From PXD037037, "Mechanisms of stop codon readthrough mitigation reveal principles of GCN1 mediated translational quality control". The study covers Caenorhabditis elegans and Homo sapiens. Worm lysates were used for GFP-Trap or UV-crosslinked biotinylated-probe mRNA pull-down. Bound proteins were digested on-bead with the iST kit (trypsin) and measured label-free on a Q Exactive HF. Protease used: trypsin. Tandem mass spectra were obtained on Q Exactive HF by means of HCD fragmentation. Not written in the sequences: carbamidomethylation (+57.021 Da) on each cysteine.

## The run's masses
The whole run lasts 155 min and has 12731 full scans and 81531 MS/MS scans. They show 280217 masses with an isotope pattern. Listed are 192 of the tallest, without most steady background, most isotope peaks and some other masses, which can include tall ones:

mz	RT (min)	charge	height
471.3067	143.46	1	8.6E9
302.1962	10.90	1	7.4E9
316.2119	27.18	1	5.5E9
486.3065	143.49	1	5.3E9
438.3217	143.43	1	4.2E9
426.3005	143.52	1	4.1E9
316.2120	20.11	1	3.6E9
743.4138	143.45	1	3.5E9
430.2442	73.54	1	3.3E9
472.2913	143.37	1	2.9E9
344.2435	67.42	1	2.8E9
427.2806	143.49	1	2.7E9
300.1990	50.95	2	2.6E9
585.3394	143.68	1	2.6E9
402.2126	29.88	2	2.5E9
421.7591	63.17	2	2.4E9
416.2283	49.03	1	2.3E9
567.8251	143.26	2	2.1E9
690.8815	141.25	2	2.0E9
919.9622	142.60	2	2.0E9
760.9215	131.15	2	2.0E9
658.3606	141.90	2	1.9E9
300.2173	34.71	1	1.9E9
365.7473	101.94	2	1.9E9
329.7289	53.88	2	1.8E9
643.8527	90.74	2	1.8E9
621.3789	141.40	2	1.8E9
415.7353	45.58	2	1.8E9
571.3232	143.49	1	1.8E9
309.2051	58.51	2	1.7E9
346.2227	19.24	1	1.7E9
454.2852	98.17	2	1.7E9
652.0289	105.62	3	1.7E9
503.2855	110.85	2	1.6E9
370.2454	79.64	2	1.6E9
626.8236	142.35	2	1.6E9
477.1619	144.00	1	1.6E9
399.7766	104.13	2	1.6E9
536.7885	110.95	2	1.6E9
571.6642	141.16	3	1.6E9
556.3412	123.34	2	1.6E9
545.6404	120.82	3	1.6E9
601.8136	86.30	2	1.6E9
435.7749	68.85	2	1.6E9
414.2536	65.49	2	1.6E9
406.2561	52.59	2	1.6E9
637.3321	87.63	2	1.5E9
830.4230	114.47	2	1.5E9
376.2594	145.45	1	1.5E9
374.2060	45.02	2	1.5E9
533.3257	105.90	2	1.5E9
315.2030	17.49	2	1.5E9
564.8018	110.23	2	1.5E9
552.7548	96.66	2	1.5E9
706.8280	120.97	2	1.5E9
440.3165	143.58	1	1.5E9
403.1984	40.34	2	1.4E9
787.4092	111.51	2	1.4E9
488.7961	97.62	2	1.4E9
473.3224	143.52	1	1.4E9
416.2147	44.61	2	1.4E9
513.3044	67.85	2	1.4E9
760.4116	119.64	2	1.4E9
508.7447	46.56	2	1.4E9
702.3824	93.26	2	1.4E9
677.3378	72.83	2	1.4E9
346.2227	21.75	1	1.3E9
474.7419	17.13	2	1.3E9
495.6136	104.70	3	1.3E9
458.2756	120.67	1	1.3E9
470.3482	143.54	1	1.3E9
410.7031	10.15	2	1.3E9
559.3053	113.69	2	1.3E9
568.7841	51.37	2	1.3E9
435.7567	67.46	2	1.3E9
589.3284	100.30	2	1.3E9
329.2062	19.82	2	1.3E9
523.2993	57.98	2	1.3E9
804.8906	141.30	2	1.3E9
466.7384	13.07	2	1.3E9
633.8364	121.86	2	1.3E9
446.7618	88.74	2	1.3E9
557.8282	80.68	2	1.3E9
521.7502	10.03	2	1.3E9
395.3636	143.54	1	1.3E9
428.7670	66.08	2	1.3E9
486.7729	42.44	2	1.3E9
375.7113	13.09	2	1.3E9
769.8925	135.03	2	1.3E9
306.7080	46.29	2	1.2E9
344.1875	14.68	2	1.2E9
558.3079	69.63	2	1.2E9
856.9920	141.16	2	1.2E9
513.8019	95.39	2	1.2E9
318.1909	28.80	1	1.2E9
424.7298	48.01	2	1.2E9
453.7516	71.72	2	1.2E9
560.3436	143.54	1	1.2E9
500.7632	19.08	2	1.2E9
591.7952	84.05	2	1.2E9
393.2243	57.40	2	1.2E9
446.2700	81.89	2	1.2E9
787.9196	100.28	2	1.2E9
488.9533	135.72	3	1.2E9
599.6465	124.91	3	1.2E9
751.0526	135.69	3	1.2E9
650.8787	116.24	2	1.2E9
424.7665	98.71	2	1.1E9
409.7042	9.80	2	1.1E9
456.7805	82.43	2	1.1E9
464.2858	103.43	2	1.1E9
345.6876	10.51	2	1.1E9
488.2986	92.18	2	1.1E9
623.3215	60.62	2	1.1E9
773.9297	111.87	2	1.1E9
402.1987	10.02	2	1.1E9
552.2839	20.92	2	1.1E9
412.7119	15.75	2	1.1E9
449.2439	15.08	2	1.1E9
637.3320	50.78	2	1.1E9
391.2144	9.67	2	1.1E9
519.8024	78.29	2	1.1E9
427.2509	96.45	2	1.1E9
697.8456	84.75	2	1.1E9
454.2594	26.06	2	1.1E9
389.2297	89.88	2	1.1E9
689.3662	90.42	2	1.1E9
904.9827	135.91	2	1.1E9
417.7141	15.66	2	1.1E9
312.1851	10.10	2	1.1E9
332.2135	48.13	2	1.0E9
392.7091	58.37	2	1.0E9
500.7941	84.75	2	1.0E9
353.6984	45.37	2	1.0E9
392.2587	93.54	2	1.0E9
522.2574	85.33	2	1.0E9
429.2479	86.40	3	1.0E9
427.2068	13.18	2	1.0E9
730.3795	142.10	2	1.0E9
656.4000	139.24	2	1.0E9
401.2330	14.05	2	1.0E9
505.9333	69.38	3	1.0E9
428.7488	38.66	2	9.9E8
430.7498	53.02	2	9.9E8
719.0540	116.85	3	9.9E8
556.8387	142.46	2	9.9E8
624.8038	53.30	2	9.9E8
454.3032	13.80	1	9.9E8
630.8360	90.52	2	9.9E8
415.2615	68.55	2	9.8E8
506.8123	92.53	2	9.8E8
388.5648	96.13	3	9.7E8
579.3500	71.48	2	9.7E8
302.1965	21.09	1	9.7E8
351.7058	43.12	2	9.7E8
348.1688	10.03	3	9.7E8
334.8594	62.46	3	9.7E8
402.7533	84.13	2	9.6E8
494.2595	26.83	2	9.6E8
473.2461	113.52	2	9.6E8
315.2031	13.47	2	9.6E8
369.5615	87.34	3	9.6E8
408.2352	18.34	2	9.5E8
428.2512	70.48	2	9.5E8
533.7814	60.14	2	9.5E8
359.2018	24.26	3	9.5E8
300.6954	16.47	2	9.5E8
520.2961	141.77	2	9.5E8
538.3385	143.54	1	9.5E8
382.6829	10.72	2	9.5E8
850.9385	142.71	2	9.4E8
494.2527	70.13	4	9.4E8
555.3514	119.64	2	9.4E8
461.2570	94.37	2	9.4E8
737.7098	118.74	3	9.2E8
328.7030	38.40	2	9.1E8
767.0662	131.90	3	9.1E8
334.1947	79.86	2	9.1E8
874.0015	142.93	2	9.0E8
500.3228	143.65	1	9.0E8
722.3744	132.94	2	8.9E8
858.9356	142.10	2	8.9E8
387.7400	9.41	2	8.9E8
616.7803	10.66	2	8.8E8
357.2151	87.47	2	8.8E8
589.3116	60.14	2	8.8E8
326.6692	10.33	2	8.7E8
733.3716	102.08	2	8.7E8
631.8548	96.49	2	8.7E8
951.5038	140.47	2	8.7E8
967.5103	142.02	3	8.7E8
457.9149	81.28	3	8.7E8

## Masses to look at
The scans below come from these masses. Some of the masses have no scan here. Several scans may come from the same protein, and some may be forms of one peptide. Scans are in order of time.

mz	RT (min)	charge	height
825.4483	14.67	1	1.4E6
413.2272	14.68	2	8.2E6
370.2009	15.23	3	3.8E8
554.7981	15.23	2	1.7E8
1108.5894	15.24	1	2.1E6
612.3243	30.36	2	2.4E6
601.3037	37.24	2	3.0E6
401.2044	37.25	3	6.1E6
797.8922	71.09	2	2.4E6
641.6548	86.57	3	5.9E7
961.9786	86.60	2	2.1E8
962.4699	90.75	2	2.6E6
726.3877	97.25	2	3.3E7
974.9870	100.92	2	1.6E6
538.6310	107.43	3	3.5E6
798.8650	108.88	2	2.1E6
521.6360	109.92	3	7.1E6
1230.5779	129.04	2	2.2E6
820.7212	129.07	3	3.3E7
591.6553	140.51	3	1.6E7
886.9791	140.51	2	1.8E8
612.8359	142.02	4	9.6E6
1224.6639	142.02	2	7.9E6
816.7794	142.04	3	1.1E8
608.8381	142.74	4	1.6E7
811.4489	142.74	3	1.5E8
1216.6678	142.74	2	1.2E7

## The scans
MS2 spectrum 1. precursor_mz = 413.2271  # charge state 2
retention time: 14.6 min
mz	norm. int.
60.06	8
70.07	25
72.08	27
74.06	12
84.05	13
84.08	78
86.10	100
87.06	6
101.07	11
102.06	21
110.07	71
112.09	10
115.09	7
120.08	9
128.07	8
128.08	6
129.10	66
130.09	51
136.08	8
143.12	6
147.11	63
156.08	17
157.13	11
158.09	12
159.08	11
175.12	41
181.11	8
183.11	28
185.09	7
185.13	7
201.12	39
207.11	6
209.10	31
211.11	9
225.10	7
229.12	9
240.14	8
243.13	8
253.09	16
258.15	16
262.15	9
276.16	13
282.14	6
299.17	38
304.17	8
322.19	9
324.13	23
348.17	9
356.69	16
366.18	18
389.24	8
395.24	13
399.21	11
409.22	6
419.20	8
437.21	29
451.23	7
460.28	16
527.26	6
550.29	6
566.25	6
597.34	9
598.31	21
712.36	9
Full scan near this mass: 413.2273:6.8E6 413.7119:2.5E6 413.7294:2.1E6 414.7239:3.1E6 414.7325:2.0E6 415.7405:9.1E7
Proposed peptide: LDHAIEK (0.99)
Source protein: Protein MAK16 homolog (C16A3.6, Q18035)
Peak assignments: y1+ at 147.11, y2+ at 276.16, y3+ at 389.24, y4+ at 460.28, y5+ at 597.34, y5++ at 299.17, y6+ at 712.36, y6++ at 356.69, b2+ at 229.12, b3+ at 366.18, b4+ at 437.21, b5+ at 550.29, y1-H2O+ at 129.10, y1-NH3+ at 130.09, y2-H2O+ at 258.15, b2-H2O+ at 211.11, b3-H2O+ at 348.17, b4-H2O+ at 419.20, a2+ at 201.12, a4+ at 409.22, internal AI-CO at 157.13, internal HA-CO at 181.11, internal AI at 185.13, internal HA at 209.10, internal DH-CO at 225.10, internal IE at 243.13, internal DH at 253.09, internal HAI at 322.19, internal DHA at 324.13, internal HAIE at 451.23, immonium E-H2O at 84.05, immonium K-NH3 at 84.08, immonium L/I at 86.10, immonium E at 102.06, immonium H at 110.07

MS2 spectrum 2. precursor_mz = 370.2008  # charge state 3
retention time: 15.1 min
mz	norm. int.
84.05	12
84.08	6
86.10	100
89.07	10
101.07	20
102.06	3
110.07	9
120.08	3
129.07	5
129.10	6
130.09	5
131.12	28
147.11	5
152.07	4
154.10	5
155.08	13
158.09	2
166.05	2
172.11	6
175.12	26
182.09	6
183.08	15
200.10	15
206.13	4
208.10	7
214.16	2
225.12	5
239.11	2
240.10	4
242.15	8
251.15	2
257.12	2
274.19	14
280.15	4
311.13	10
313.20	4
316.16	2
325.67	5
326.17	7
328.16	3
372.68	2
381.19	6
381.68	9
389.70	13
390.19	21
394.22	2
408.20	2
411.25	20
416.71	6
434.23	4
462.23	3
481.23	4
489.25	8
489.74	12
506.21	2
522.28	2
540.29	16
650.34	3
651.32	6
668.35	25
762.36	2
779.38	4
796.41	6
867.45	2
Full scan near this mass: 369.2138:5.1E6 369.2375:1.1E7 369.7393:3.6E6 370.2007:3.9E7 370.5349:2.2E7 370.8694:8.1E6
Proposed peptide: LQAQQEHVR (0.99)
Source protein: Transcription factor BTF3 homolog (icd-1, Q18885)
Peak assignments: y1+ at 175.12, y2+ at 274.19, y3+ at 411.25, y3++ at 206.13, y4+ at 540.29, y5+ at 668.35, y6+ at 796.41, y7+ at 867.45, y7++ at 434.23, b2+ at 242.15, y1-NH3+ at 158.09, y3-NH3+ at 394.22, y4-H2O+ at 522.28, y5-H2O+ at 650.34, y5-NH3+ at 651.32, y5-H2O++ at 325.67, y5-NH3++ at 326.17, y6-NH3+ at 779.38, y6-H2O++ at 389.70, y6-NH3++ at 390.19, y8-H2O++ at 489.25, y8-NH3++ at 489.74, b2-NH3+ at 225.12, a2+ at 214.16, internal QA-CO at 172.11, internal QA at 200.10, internal QQ at 257.12, internal QAQ at 328.16, immonium E-H2O at 84.05, immonium L/I at 86.10, immonium Q at 101.07, immonium E at 102.06, immonium H at 110.07

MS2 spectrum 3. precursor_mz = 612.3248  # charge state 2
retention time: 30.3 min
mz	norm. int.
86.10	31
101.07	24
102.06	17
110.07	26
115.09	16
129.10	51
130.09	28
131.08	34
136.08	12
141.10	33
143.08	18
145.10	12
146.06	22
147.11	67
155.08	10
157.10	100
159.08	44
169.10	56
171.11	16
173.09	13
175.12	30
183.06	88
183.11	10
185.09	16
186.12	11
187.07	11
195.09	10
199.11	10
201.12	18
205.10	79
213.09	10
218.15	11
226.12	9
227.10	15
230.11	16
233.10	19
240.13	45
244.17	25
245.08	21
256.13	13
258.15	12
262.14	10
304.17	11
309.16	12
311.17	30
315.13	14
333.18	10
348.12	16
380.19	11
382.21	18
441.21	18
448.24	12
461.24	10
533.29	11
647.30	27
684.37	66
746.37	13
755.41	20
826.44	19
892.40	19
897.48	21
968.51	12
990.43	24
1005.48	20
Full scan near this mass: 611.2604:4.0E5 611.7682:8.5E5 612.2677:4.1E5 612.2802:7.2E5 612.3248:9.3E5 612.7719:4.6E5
Proposed peptide: SAPAAAAPSGGAAPK (0.99)
Source protein: Large ribosomal subunit protein P2 (rplp-2.1, O01504)
Peak assignments: y1+ at 147.11, y2+ at 244.17, y8+ at 684.37, y9+ at 755.41, y10+ at 826.44, y11+ at 897.48, y12+ at 968.51, y13++ at 533.29, b2+ at 159.08, b3+ at 256.13, y1-H2O+ at 129.10, y1-NH3+ at 130.09, b4-H2O+ at 309.16, b5-H2O+ at 380.19, a2+ at 131.08, internal APA at 240.13, internal APAA at 311.17, internal PAAAA at 382.21, internal PSGGAA at 441.21

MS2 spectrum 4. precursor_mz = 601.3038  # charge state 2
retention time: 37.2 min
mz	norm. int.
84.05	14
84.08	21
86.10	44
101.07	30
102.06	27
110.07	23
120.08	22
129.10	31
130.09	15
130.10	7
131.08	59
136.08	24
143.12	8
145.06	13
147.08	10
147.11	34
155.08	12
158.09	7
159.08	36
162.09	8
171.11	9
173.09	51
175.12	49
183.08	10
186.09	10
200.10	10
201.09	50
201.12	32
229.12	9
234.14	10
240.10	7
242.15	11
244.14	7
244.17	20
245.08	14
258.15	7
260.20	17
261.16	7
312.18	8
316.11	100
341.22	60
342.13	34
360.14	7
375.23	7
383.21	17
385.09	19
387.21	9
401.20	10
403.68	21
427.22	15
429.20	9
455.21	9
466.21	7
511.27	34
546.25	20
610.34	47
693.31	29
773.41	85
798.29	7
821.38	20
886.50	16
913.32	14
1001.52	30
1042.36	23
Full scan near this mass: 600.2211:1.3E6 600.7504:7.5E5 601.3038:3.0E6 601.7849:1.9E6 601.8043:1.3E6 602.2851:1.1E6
Proposed peptide: AEDIYVQAHR (0.99)
Source protein: Large ribosomal subunit protein mL45 (mrpl-45, Q95Y71)
Peak assignments: y1+ at 175.12, y2+ at 312.18, y3+ at 383.21, y4+ at 511.27, y5+ at 610.34, y6+ at 773.41, y6++ at 387.21, y7+ at 886.50, y8+ at 1001.52, b2+ at 201.09, b3+ at 316.11, b4+ at 429.20, y1-NH3+ at 158.09, b2-H2O+ at 183.08, a2+ at 173.09, a4+ at 401.20, internal QA at 200.10, internal DI-CO at 201.12, internal DI at 229.12, internal ED at 245.08, immonium E-H2O at 84.05, immonium L/I at 86.10, immonium Q at 101.07, immonium E at 102.06, immonium H at 110.07, immonium Y at 136.08

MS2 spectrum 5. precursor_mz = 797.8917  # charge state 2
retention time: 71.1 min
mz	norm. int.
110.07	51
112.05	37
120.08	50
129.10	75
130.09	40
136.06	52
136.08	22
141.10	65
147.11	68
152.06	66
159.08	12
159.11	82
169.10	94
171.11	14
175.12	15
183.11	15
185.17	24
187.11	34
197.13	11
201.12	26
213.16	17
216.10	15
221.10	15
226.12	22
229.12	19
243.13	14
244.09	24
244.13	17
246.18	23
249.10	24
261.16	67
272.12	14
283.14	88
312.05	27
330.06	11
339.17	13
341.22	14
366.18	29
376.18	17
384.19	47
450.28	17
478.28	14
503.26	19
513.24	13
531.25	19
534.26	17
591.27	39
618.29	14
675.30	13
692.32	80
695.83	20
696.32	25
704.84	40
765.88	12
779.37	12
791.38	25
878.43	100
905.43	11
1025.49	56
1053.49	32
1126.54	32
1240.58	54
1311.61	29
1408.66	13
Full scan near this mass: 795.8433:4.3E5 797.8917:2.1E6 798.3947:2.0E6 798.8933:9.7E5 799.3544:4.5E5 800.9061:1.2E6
Proposed peptide: SVPANTFSVTGSADNK (0.99)
Source protein: Transcription factor BTF3 homolog (icd-1, Q18885)
Peak assignments: y1+ at 147.11, y2+ at 261.16, y3+ at 376.18, y5+ at 534.26, y6+ at 591.27, y7+ at 692.32, y8+ at 791.38, y9+ at 878.43, y10+ at 1025.49, y10++ at 513.24, y11+ at 1126.54, y12+ at 1240.58, y13+ at 1311.61, y14+ at 1408.66, y14++ at 704.84, b2+ at 187.11, y1-H2O+ at 129.10, y1-NH3+ at 130.09, y2-NH3+ at 244.13, y7-NH3+ at 675.30, y14-H2O++ at 695.83, y14-NH3++ at 696.32, b2-H2O+ at 169.10, a2+ at 159.11, internal TG at 159.08, internal VT-H2O at 183.11, internal VP at 197.13, internal VT at 201.12, internal NT at 216.10, internal PAN at 283.14, internal PANT at 384.19, internal PANTF at 531.25, internal PANTFS at 618.29, immonium F at 120.08

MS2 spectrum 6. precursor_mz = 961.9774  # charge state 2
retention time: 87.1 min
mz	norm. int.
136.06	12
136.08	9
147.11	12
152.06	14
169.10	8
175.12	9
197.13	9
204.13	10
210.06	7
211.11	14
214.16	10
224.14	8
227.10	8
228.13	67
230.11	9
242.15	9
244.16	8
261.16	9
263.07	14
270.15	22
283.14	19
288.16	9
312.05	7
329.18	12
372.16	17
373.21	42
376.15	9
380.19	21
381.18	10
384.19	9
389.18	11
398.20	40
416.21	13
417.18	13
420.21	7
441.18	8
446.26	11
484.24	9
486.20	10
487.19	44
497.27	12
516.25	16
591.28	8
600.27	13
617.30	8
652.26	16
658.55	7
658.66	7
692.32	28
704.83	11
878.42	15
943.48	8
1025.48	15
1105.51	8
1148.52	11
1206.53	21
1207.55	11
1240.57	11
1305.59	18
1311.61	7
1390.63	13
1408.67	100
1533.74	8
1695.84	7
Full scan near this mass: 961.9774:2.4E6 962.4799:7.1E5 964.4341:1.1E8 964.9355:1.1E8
Against scan 5, this peptide measures about 328.17 Da heavier. Shared peaks include scan 5's y6+, y7+, y9+, y10+, y12+, y13+, y14+ and y14++.
Proposed peptide: VQTSVPANTFSVTGSADNK (0.99)
Source protein: Transcription factor BTF3 homolog (icd-1, Q18885)
Peak assignments: y1+ at 147.11, y2+ at 261.16, y6+ at 591.28, y7+ at 692.32, y9+ at 878.42, y10+ at 1025.48, y12+ at 1240.57, y13+ at 1311.61, y14+ at 1408.67, y14++ at 704.83, y17+ at 1695.84, b2+ at 228.13, b3+ at 329.18, b4+ at 416.21, y5-H2O+ at 516.25, y14-H2O+ at 1390.63, b2-NH3+ at 211.11, b4-H2O+ at 398.20, b5-H2O+ at 497.27, internal PA at 169.10, internal VP at 197.13, internal QT at 230.11, internal TSV-H2O at 270.15, internal PAN at 283.14, internal TSV at 288.16, internal PANT at 384.19

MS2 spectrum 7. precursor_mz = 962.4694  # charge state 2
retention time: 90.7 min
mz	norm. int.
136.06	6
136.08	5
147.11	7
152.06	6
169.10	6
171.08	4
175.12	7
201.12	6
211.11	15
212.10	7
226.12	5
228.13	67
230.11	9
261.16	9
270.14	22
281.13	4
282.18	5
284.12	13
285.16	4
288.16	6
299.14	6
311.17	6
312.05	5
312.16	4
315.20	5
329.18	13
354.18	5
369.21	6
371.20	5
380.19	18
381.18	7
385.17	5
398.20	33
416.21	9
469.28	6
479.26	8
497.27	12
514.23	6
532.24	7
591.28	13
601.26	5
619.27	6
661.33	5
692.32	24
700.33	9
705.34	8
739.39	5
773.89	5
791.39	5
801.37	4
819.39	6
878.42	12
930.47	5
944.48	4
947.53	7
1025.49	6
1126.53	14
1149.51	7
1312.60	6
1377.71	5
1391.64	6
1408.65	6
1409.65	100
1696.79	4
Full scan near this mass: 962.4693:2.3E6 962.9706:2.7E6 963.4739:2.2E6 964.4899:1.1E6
Relative to scan 6, the neutral mass is about 0.98 Da heavier. Shared peaks include that scan's b3+, b4+, y1+, y2+, y6+, y7+, y9+ and y10+. Moved by the same mass, divided by the ion's charge: scan 6's y13+ to 1312.60, y14+ to 1409.65, y14++ to 705.34, y17+ to 1696.79.
Proposed peptide: VQTSVPAN[Deamidated]TFSVTGSADNK (0.98)
Source protein: Transcription factor BTF3 homolog (icd-1, Q18885)
Peak assignments: y1+ at 147.11, y2+ at 261.16, y6+ at 591.28, y7+ at 692.32, y8+ at 791.39, y9+ at 878.42, y10+ at 1025.49, y11+ at 1126.53, y13+ at 1312.60, y14+ at 1409.65, y14++ at 705.34, y17+ at 1696.79, b2+ at 228.13, b3+ at 329.18, b4+ at 416.21, y14-H2O+ at 1391.64, b2-NH3+ at 211.11, b3-H2O+ at 311.17, b3-NH3+ at 312.16, b4-H2O+ at 398.20, b5-H2O+ at 497.27, internal PA at 169.10, internal VT at 201.12, internal QT-H2O at 212.10, internal QT at 230.11, internal TSV-H2O at 270.14, internal PAN[Deamidated] at 284.12, internal TSV at 288.16, internal PAN[Deamidated]T at 385.17, internal PAN[Deamidated]TF at 532.24, internal PAN[Deamidated]TFS at 619.27

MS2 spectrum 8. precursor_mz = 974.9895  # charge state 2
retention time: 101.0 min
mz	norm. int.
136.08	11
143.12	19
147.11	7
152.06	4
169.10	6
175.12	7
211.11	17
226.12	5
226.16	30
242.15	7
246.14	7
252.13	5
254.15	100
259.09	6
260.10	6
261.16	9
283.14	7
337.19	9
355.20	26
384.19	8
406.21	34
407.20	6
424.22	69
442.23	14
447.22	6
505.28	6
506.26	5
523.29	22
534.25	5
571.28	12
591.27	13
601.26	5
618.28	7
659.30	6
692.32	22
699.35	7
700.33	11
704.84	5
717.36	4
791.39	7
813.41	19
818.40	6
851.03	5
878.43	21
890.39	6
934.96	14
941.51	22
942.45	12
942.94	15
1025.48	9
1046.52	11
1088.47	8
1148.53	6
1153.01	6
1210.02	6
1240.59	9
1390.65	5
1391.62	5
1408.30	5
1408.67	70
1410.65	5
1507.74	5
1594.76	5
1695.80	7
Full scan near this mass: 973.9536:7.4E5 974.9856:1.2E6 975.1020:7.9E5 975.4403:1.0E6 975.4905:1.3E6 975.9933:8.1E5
Relative to scan 6, the neutral mass is about 26.02 Da heavier. The peaks in common include scan 6's y2+, y6+, y7+, y9+, y10+, y12+, y14+ and y14++. Moved by the same mass: scan 6's b3+ to 355.20, b4+ to 442.23.
Proposed peptide: [Delta:H(2)C(2)]-VQTSVPANTFSVTGSADNK (0.90)
Source protein: Transcription factor BTF3 homolog (icd-1, Q18885)
Peak assignments: y1+ at 147.11, y2+ at 261.16, y4+ at 447.22, y5+ at 534.25, y6+ at 591.27, y7+ at 692.32, y8+ at 791.39, y9+ at 878.43, y10+ at 1025.48, y12+ at 1240.59, y14+ at 1408.67, y14++ at 704.84, y15+ at 1507.74, y16+ at 1594.76, y17+ at 1695.80, b2+ at 254.15, b3+ at 355.20, b4+ at 442.23, y14-H2O+ at 1390.65, y14-NH3+ at 1391.62, b3-H2O+ at 337.19, b4-H2O+ at 424.22, b5-H2O+ at 523.29, a2+ at 226.16, internal PA at 169.10, internal PAN at 283.14, internal PANT at 384.19

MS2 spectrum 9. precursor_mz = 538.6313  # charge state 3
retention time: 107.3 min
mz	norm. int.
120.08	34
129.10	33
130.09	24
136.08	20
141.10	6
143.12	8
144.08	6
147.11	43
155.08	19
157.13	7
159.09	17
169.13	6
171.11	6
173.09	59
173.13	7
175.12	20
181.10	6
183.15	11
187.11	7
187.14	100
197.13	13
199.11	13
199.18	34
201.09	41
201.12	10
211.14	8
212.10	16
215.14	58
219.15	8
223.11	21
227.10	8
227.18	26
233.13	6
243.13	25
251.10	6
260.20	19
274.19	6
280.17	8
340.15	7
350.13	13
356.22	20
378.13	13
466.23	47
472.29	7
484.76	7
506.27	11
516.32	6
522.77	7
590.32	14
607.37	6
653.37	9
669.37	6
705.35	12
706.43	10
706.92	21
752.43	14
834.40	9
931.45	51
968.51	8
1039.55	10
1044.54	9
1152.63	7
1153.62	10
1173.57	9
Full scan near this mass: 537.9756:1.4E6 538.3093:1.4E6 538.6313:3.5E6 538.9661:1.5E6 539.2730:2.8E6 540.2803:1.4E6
Proposed peptide: TLLIELPEDSAREK (0.99)
Source protein: Large ribosomal subunit protein mL45 (mrpl-45, Q95Y71)
Peak assignments: y1+ at 147.11, y5+ at 590.32, y6+ at 705.35, y7+ at 834.40, y8+ at 931.45, y8++ at 466.23, y9+ at 1044.54, y9++ at 522.77, y10+ at 1173.57, b2+ at 215.14, y1-H2O+ at 129.10, y1-NH3+ at 130.09, b2-H2O+ at 197.13, a2+ at 187.14, internal LIE at 356.22

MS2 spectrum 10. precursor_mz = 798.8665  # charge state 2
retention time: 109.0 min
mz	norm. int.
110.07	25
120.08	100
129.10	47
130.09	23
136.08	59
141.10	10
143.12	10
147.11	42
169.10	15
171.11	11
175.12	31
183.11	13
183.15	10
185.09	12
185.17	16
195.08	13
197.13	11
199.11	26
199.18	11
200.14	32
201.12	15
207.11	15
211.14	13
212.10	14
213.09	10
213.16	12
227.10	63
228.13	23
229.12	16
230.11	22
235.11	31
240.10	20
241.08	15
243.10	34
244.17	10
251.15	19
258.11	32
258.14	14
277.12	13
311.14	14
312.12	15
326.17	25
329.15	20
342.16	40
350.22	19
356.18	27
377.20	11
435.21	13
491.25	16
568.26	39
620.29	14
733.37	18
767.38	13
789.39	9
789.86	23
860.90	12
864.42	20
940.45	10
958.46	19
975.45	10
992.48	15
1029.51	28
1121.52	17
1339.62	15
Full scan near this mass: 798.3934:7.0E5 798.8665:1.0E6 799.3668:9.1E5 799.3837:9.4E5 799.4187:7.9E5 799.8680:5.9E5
Proposed peptide: QEAFEQMLENTEK (0.99)
Source protein: Protein MAK16 homolog (C16A3.6, Q18035)
Peak assignments: y1+ at 147.11, y3+ at 377.20, y4+ at 491.25, y5+ at 620.29, y6+ at 733.37, y7+ at 864.42, y8+ at 992.48, y9+ at 1121.52, y11+ at 1339.62, b2+ at 258.11, b3+ at 329.15, y1-H2O+ at 129.10, y1-NH3+ at 130.09, y2-H2O+ at 258.14, y8-NH3+ at 975.45, b2-H2O+ at 240.10, b2-NH3+ at 241.08, b3-H2O+ at 311.14, b3-NH3+ at 312.12, a2+ at 230.11, parent-H2O++ at 789.86, immonium F at 120.08

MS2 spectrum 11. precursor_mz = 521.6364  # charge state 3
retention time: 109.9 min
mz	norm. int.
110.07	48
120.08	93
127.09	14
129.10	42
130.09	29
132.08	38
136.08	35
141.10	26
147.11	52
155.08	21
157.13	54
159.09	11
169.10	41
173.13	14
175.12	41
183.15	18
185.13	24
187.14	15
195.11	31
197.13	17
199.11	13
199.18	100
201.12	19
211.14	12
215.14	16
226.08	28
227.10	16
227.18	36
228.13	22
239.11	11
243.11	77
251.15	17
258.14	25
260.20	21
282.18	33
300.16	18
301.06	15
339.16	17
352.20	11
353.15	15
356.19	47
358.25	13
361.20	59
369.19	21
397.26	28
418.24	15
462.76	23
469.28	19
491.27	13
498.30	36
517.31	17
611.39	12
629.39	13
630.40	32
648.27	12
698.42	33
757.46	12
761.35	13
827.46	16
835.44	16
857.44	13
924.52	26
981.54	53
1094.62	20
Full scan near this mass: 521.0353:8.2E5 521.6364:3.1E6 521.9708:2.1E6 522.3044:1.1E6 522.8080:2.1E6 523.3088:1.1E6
Proposed peptide: ILNQLGPESLTHLK (0.99)
Source protein: Transcription factor BTF3 homolog (icd-1, Q18885)
Peak assignments: y1+ at 147.11, y2+ at 260.20, y3+ at 397.26, y4+ at 498.30, y5+ at 611.39, y6+ at 698.42, y7+ at 827.46, y8+ at 924.52, y8++ at 462.76, y9+ at 981.54, y9++ at 491.27, y10+ at 1094.62, b2+ at 227.18, b4+ at 469.28, y1-H2O+ at 129.10, y1-NH3+ at 130.09, a2+ at 199.18, internal LTH at 352.20, internal LNQ at 356.19, immonium H at 110.07

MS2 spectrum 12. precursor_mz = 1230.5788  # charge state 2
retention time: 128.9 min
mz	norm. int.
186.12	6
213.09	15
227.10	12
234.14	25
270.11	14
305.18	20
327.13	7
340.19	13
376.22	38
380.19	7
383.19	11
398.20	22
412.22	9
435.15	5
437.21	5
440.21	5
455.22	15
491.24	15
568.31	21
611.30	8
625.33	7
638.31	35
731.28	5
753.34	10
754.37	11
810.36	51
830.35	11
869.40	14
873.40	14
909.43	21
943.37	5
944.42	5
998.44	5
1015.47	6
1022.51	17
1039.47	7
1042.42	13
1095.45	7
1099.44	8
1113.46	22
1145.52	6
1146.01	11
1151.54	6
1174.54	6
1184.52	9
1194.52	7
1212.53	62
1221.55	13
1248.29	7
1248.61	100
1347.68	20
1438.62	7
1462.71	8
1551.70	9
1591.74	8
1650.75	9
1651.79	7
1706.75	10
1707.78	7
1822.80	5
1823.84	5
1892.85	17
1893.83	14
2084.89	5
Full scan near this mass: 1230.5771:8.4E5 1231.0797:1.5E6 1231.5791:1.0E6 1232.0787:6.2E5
Proposed peptide: LGPDGKGEDEDVPELVGDFDAASK (0.99)
Source protein: Transcription factor BTF3 homolog (icd-1, Q18885)
Peak assignments: y2+ at 234.14, y3+ at 305.18, y4+ at 376.22, y5+ at 491.24, y6+ at 638.31, y7+ at 753.34, y8+ at 810.36, y9+ at 909.43, y10+ at 1022.51, y11+ at 1151.54, y12+ at 1248.61, y13+ at 1347.68, y14+ at 1462.71, y15+ at 1591.74, y16+ at 1706.75, y18+ at 1892.85, y20++ at 1039.47, y22++ at 1145.52, b4+ at 383.19, b5+ at 440.21, b6+ at 568.31, b7+ at 625.33, b8+ at 754.37, b9+ at 869.40, b10+ at 998.44, b11+ at 1113.46, b12+ at 1212.53, b14+ at 1438.62, b15+ at 1551.70, b17+ at 1707.78, b18+ at 1822.80, b20+ at 2084.89, b11-H2O+ at 1095.45, b12-H2O+ at 1194.52, a5+ at 412.22, parent-H2O++ at 1221.55, internal GK at 186.12, internal PD at 213.09, internal PE at 227.10, internal GPD at 270.11, internal GPDG at 327.13, internal PEL at 340.19, internal PDGK at 398.20, internal GDFD at 435.15, internal PDGKG at 455.22, internal PELVGD at 611.30

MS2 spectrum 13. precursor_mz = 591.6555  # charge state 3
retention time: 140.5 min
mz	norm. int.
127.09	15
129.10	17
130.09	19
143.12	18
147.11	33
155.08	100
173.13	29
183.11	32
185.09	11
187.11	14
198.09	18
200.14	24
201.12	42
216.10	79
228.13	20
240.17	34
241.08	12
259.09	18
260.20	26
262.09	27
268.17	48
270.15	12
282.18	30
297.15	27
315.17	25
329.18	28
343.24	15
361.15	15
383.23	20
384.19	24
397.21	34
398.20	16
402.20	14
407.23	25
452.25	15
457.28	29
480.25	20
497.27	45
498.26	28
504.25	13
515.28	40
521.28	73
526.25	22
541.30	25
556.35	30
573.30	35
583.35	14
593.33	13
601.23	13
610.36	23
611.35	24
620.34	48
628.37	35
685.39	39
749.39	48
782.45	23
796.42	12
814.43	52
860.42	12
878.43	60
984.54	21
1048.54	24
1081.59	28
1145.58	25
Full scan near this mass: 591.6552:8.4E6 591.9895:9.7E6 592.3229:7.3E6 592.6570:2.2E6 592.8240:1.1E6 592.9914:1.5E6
Proposed peptide: LSVTNIPGIEEVNM[Oxidation]IK (0.99)
Source protein: Transcription factor BTF3 homolog (icd-1, Q18885)
Peak assignments: y1+ at 147.11, y2+ at 260.20, y3+ at 407.23, y4+ at 521.28, y5+ at 620.34, y6+ at 749.39, y7+ at 878.43, y9+ at 1048.54, y10+ at 1145.58, y10++ at 573.30, b2+ at 201.12, b5+ at 515.28, b6+ at 628.37, b8+ at 782.45, y1-H2O+ at 129.10, y1-NH3+ at 130.09, y3-CH4SO+ at 343.24, y4-CH4SO+ at 457.28, y4-NH3+ at 504.25, y5-CH4SO+ at 556.35, y6-CH4SO+ at 685.39, y7-CH4SO+ at 814.43, y7-H2O+ at 860.42, y9-CH4SO+ at 984.54, y10-CH4SO+ at 1081.59, y10-CH4SO++ at 541.30, b2-H2O+ at 183.11, b3-H2O+ at 282.18, b4-H2O+ at 383.23, b5-H2O+ at 497.27, b5-NH3+ at 498.26, b6-H2O+ at 610.36, b6-NH3+ at 611.35, a2+ at 173.13, internal PG-CO at 127.09, internal PG at 155.08, internal SV at 187.11, internal TN-H2O at 198.09, internal NI-CO at 200.14, internal TN at 216.10, internal NI at 228.13, internal EE-H2O at 241.08, internal EE at 259.09, internal NM[Oxidation] at 262.09, internal IPG at 268.17, internal VTN-H2O at 297.15, internal VTN at 315.17, internal TNI at 329.18, internal VNM[Oxidation] at 361.15, internal PGIE at 397.21, internal SVTN at 402.20, internal PGIEE at 526.25

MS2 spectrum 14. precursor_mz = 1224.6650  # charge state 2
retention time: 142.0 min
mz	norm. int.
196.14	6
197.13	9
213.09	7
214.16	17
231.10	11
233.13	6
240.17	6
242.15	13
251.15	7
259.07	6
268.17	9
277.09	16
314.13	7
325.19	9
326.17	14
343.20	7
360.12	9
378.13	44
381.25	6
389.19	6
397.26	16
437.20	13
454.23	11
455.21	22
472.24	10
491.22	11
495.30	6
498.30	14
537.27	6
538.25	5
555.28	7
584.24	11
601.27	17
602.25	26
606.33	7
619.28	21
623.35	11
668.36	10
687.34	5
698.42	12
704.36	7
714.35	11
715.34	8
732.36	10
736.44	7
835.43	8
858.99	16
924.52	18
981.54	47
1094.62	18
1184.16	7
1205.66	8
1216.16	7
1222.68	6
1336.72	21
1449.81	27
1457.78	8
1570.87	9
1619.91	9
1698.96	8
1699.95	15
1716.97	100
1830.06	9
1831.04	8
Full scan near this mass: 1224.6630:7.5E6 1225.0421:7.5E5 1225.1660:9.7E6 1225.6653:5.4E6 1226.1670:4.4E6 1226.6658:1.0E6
Against scan 11, this peptide measures about 885.43 Da heavier. Recurring here: scan 11's y3+, y4+, y6+, y8+, y9+ and y10+.
Proposed peptide: QITEM[Oxidation]LPGILNQLGPESLTHLK (0.99)
Source protein: Transcription factor BTF3 homolog (icd-1, Q18885)
Peak assignments: y3+ at 397.26, y4+ at 498.30, y6+ at 698.42, y8+ at 924.52, y9+ at 981.54, y10+ at 1094.62, y11+ at 1222.68, y12+ at 1336.72, y13+ at 1449.81, y15+ at 1619.91, y16+ at 1716.97, y16++ at 858.99, y17+ at 1830.06, b2+ at 242.15, b3+ at 343.20, b4+ at 472.24, b5+ at 619.28, b6+ at 732.36, y11-NH3+ at 1205.66, y16-H2O+ at 1698.96, y16-NH3+ at 1699.95, b3-H2O+ at 325.19, b3-NH3+ at 326.17, b4-H2O+ at 454.23, b4-NH3+ at 455.21, b5-CH4SO+ at 555.28, b5-H2O+ at 601.27, b5-NH3+ at 602.25, b6-CH4SO+ at 668.36, b6-H2O+ at 714.35, b6-NH3+ at 715.34, a2+ at 214.16, parent-NH3++ at 1216.16, internal TE-H2O at 213.09, internal TE at 231.10, internal HL at 251.15, internal EM[Oxidation]-H2O at 259.07, internal LPG at 268.17, internal EM[Oxidation] at 277.09, internal PES at 314.13, internal TEM[Oxidation]-H2O at 360.12, internal TEM[Oxidation] at 378.13, internal LPGI at 381.25, internal ITEM[Oxidation] at 491.22, internal PGILN at 495.30, internal PGILNQ at 623.35

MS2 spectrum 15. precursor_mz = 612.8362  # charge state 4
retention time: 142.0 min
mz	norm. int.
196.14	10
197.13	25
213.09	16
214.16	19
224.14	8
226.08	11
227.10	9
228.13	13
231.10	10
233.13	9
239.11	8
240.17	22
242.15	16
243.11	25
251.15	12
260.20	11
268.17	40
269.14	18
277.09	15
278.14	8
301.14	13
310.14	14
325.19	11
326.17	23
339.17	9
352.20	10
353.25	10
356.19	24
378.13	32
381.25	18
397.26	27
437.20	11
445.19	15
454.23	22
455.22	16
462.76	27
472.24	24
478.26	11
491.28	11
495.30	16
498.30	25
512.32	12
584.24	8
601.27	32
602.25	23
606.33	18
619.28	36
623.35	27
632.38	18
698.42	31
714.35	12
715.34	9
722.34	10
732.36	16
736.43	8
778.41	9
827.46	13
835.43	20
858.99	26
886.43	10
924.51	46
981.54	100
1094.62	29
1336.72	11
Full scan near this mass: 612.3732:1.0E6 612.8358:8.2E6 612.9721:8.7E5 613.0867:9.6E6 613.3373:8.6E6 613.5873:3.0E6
Same neutral mass as scan 14, in a different charge state and at about the same time. Shared peaks include scan 14's y3+, y4+, y6+, y8+, y9+, y10+, y12+ and y16++.
Proposed peptide: QITEM[Oxidation]LPGILNQLGPESLTHLK (0.99)
Source protein: Transcription factor BTF3 homolog (icd-1, Q18885)
Peak assignments: y2+ at 260.20, y3+ at 397.26, y4+ at 498.30, y6+ at 698.42, y7+ at 827.46, y8+ at 924.51, y8++ at 462.76, y9+ at 981.54, y10+ at 1094.62, y12+ at 1336.72, y16++ at 858.99, b2+ at 242.15, b4+ at 472.24, b5+ at 619.28, b6+ at 732.36, b8+ at 886.43, b2-H2O+ at 224.14, b3-H2O+ at 325.19, b3-NH3+ at 326.17, b4-H2O+ at 454.23, b4-NH3+ at 455.22, b5-H2O+ at 601.27, b5-NH3+ at 602.25, b6-H2O+ at 714.35, b6-NH3+ at 715.34, a2+ at 214.16, internal TE-H2O at 213.09, internal PE at 227.10, internal LN at 228.13, internal TE at 231.10, internal TH at 239.11, internal NQ at 243.11, internal HL at 251.15, internal LPG at 268.17, internal EM[Oxidation] at 277.09, internal LTH at 352.20, internal LNQ at 356.19, internal TEM[Oxidation] at 378.13, internal LPGI at 381.25, internal PGILN at 495.30, internal PGILNQ at 623.35

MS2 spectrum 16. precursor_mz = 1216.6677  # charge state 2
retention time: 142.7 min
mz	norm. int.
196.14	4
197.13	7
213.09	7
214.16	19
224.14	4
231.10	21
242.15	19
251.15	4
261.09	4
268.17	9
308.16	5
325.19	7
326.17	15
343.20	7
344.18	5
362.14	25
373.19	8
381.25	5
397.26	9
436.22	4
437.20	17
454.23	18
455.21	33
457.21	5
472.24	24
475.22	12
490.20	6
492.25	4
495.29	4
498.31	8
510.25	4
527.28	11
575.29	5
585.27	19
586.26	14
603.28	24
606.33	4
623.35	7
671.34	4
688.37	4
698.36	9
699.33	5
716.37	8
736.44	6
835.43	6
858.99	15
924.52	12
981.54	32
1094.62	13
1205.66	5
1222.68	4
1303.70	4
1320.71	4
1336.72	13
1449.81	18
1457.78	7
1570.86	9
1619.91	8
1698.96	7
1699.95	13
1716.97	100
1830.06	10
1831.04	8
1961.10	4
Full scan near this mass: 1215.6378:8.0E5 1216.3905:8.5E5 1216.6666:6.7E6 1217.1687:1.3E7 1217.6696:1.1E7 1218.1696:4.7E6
Relative to scan 14, this peptide measures about 15.99 Da lighter. Recurring here: scan 14's y10+, y11+, y12+, y13+, y15+, y16+, y16++ and y17+. Shifted by that mass: scan 14's b5+ to 603.28, b6+ to 716.37.
Proposed peptide: QITEMLPGILNQLGPESLTHLK (0.99)
Source protein: Transcription factor BTF3 homolog (icd-1, Q18885)
Peak assignments: y3+ at 397.26, y4+ at 498.31, y8+ at 924.52, y9+ at 981.54, y10+ at 1094.62, y11+ at 1222.68, y12+ at 1336.72, y13+ at 1449.81, y15+ at 1619.91, y16+ at 1716.97, y16++ at 858.99, y17+ at 1830.06, y18+ at 1961.10, b2+ at 242.15, b3+ at 343.20, b4+ at 472.24, b5+ at 603.28, b6+ at 716.37, y11-NH3+ at 1205.66, y16-H2O+ at 1698.96, y16-NH3+ at 1699.95, b2-H2O+ at 224.14, b3-H2O+ at 325.19, b3-NH3+ at 326.17, b4-H2O+ at 454.23, b4-NH3+ at 455.21, b5-H2O+ at 585.27, b5-NH3+ at 586.26, b6-H2O+ at 698.36, b6-NH3+ at 699.33, b12-H2O+ at 1320.71, a2+ at 214.16, a5+ at 575.29, a6+ at 688.37, internal TE-H2O at 213.09, internal TE at 231.10, internal HL at 251.15, internal EM at 261.09, internal LPG at 268.17, internal ITE at 344.18, internal TEM at 362.14, internal LPGI at 381.25, internal ITEM at 475.22, internal PGILN at 495.29, internal PGILNQ at 623.35

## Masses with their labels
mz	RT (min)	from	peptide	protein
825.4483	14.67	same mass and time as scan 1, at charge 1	LDHAIEK	C16A3.6
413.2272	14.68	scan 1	LDHAIEK	C16A3.6
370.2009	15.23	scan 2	LQAQQEHVR	icd-1
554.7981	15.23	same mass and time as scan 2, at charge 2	LQAQQEHVR	icd-1
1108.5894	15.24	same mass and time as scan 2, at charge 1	LQAQQEHVR	icd-1
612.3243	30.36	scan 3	SAPAAAAPSGGAAPK	rplp-2.1
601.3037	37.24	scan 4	AEDIYVQAHR	mrpl-45
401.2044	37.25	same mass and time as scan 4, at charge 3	AEDIYVQAHR	mrpl-45
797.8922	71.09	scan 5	SVPANTFSVTGSADNK	icd-1
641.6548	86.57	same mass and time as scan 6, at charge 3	VQTSVPANTFSVTGSADNK	icd-1
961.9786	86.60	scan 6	VQTSVPANTFSVTGSADNK	icd-1
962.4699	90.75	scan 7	VQTSVPAN[Deamidated]TFSVTGSADNK	icd-1
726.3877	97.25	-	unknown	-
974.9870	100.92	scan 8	[Delta:H(2)C(2)]-VQTSVPANTFSVTGSADNK	icd-1
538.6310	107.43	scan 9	TLLIELPEDSAREK	mrpl-45
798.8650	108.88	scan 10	QEAFEQMLENTEK	C16A3.6
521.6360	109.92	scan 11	ILNQLGPESLTHLK	icd-1
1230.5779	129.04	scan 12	LGPDGKGEDEDVPELVGDFDAASK	icd-1
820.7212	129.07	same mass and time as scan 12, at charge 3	LGPDGKGEDEDVPELVGDFDAASK	icd-1
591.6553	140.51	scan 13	LSVTNIPGIEEVNM[Oxidation]IK	icd-1
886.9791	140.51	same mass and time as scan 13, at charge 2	LSVTNIPGIEEVNM[Oxidation]IK	icd-1
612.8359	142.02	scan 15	QITEM[Oxidation]LPGILNQLGPESLTHLK	icd-1
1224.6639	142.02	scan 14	QITEM[Oxidation]LPGILNQLGPESLTHLK	icd-1
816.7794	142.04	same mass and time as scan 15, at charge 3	QITEM[Oxidation]LPGILNQLGPESLTHLK	icd-1
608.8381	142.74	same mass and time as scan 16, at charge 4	QITEMLPGILNQLGPESLTHLK	icd-1
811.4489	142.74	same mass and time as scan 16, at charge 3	QITEMLPGILNQLGPESLTHLK	icd-1
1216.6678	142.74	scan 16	QITEMLPGILNQLGPESLTHLK	icd-1

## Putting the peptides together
- Scans 1 and 10: 2 peptides of Protein MAK16 homolog (C16A3.6, Q18035). These scans cover residues 158-164 and 183-195 of its 323 residues.
- Scans 2, 5, 6, 7, 8, 11, 12, 13, 14, 15 and 16: 7 peptides of Transcription factor BTF3 homolog (icd-1, Q18885). These scans cover residues 13-21, 53-68, 81-121 and 130-153 of its 161 residues.
- Scans 4 and 9: 2 peptides of Large ribosomal subunit protein mL45 (mrpl-45, Q95Y71). These scans cover residues 66-79 and 180-189 of its 357 residues.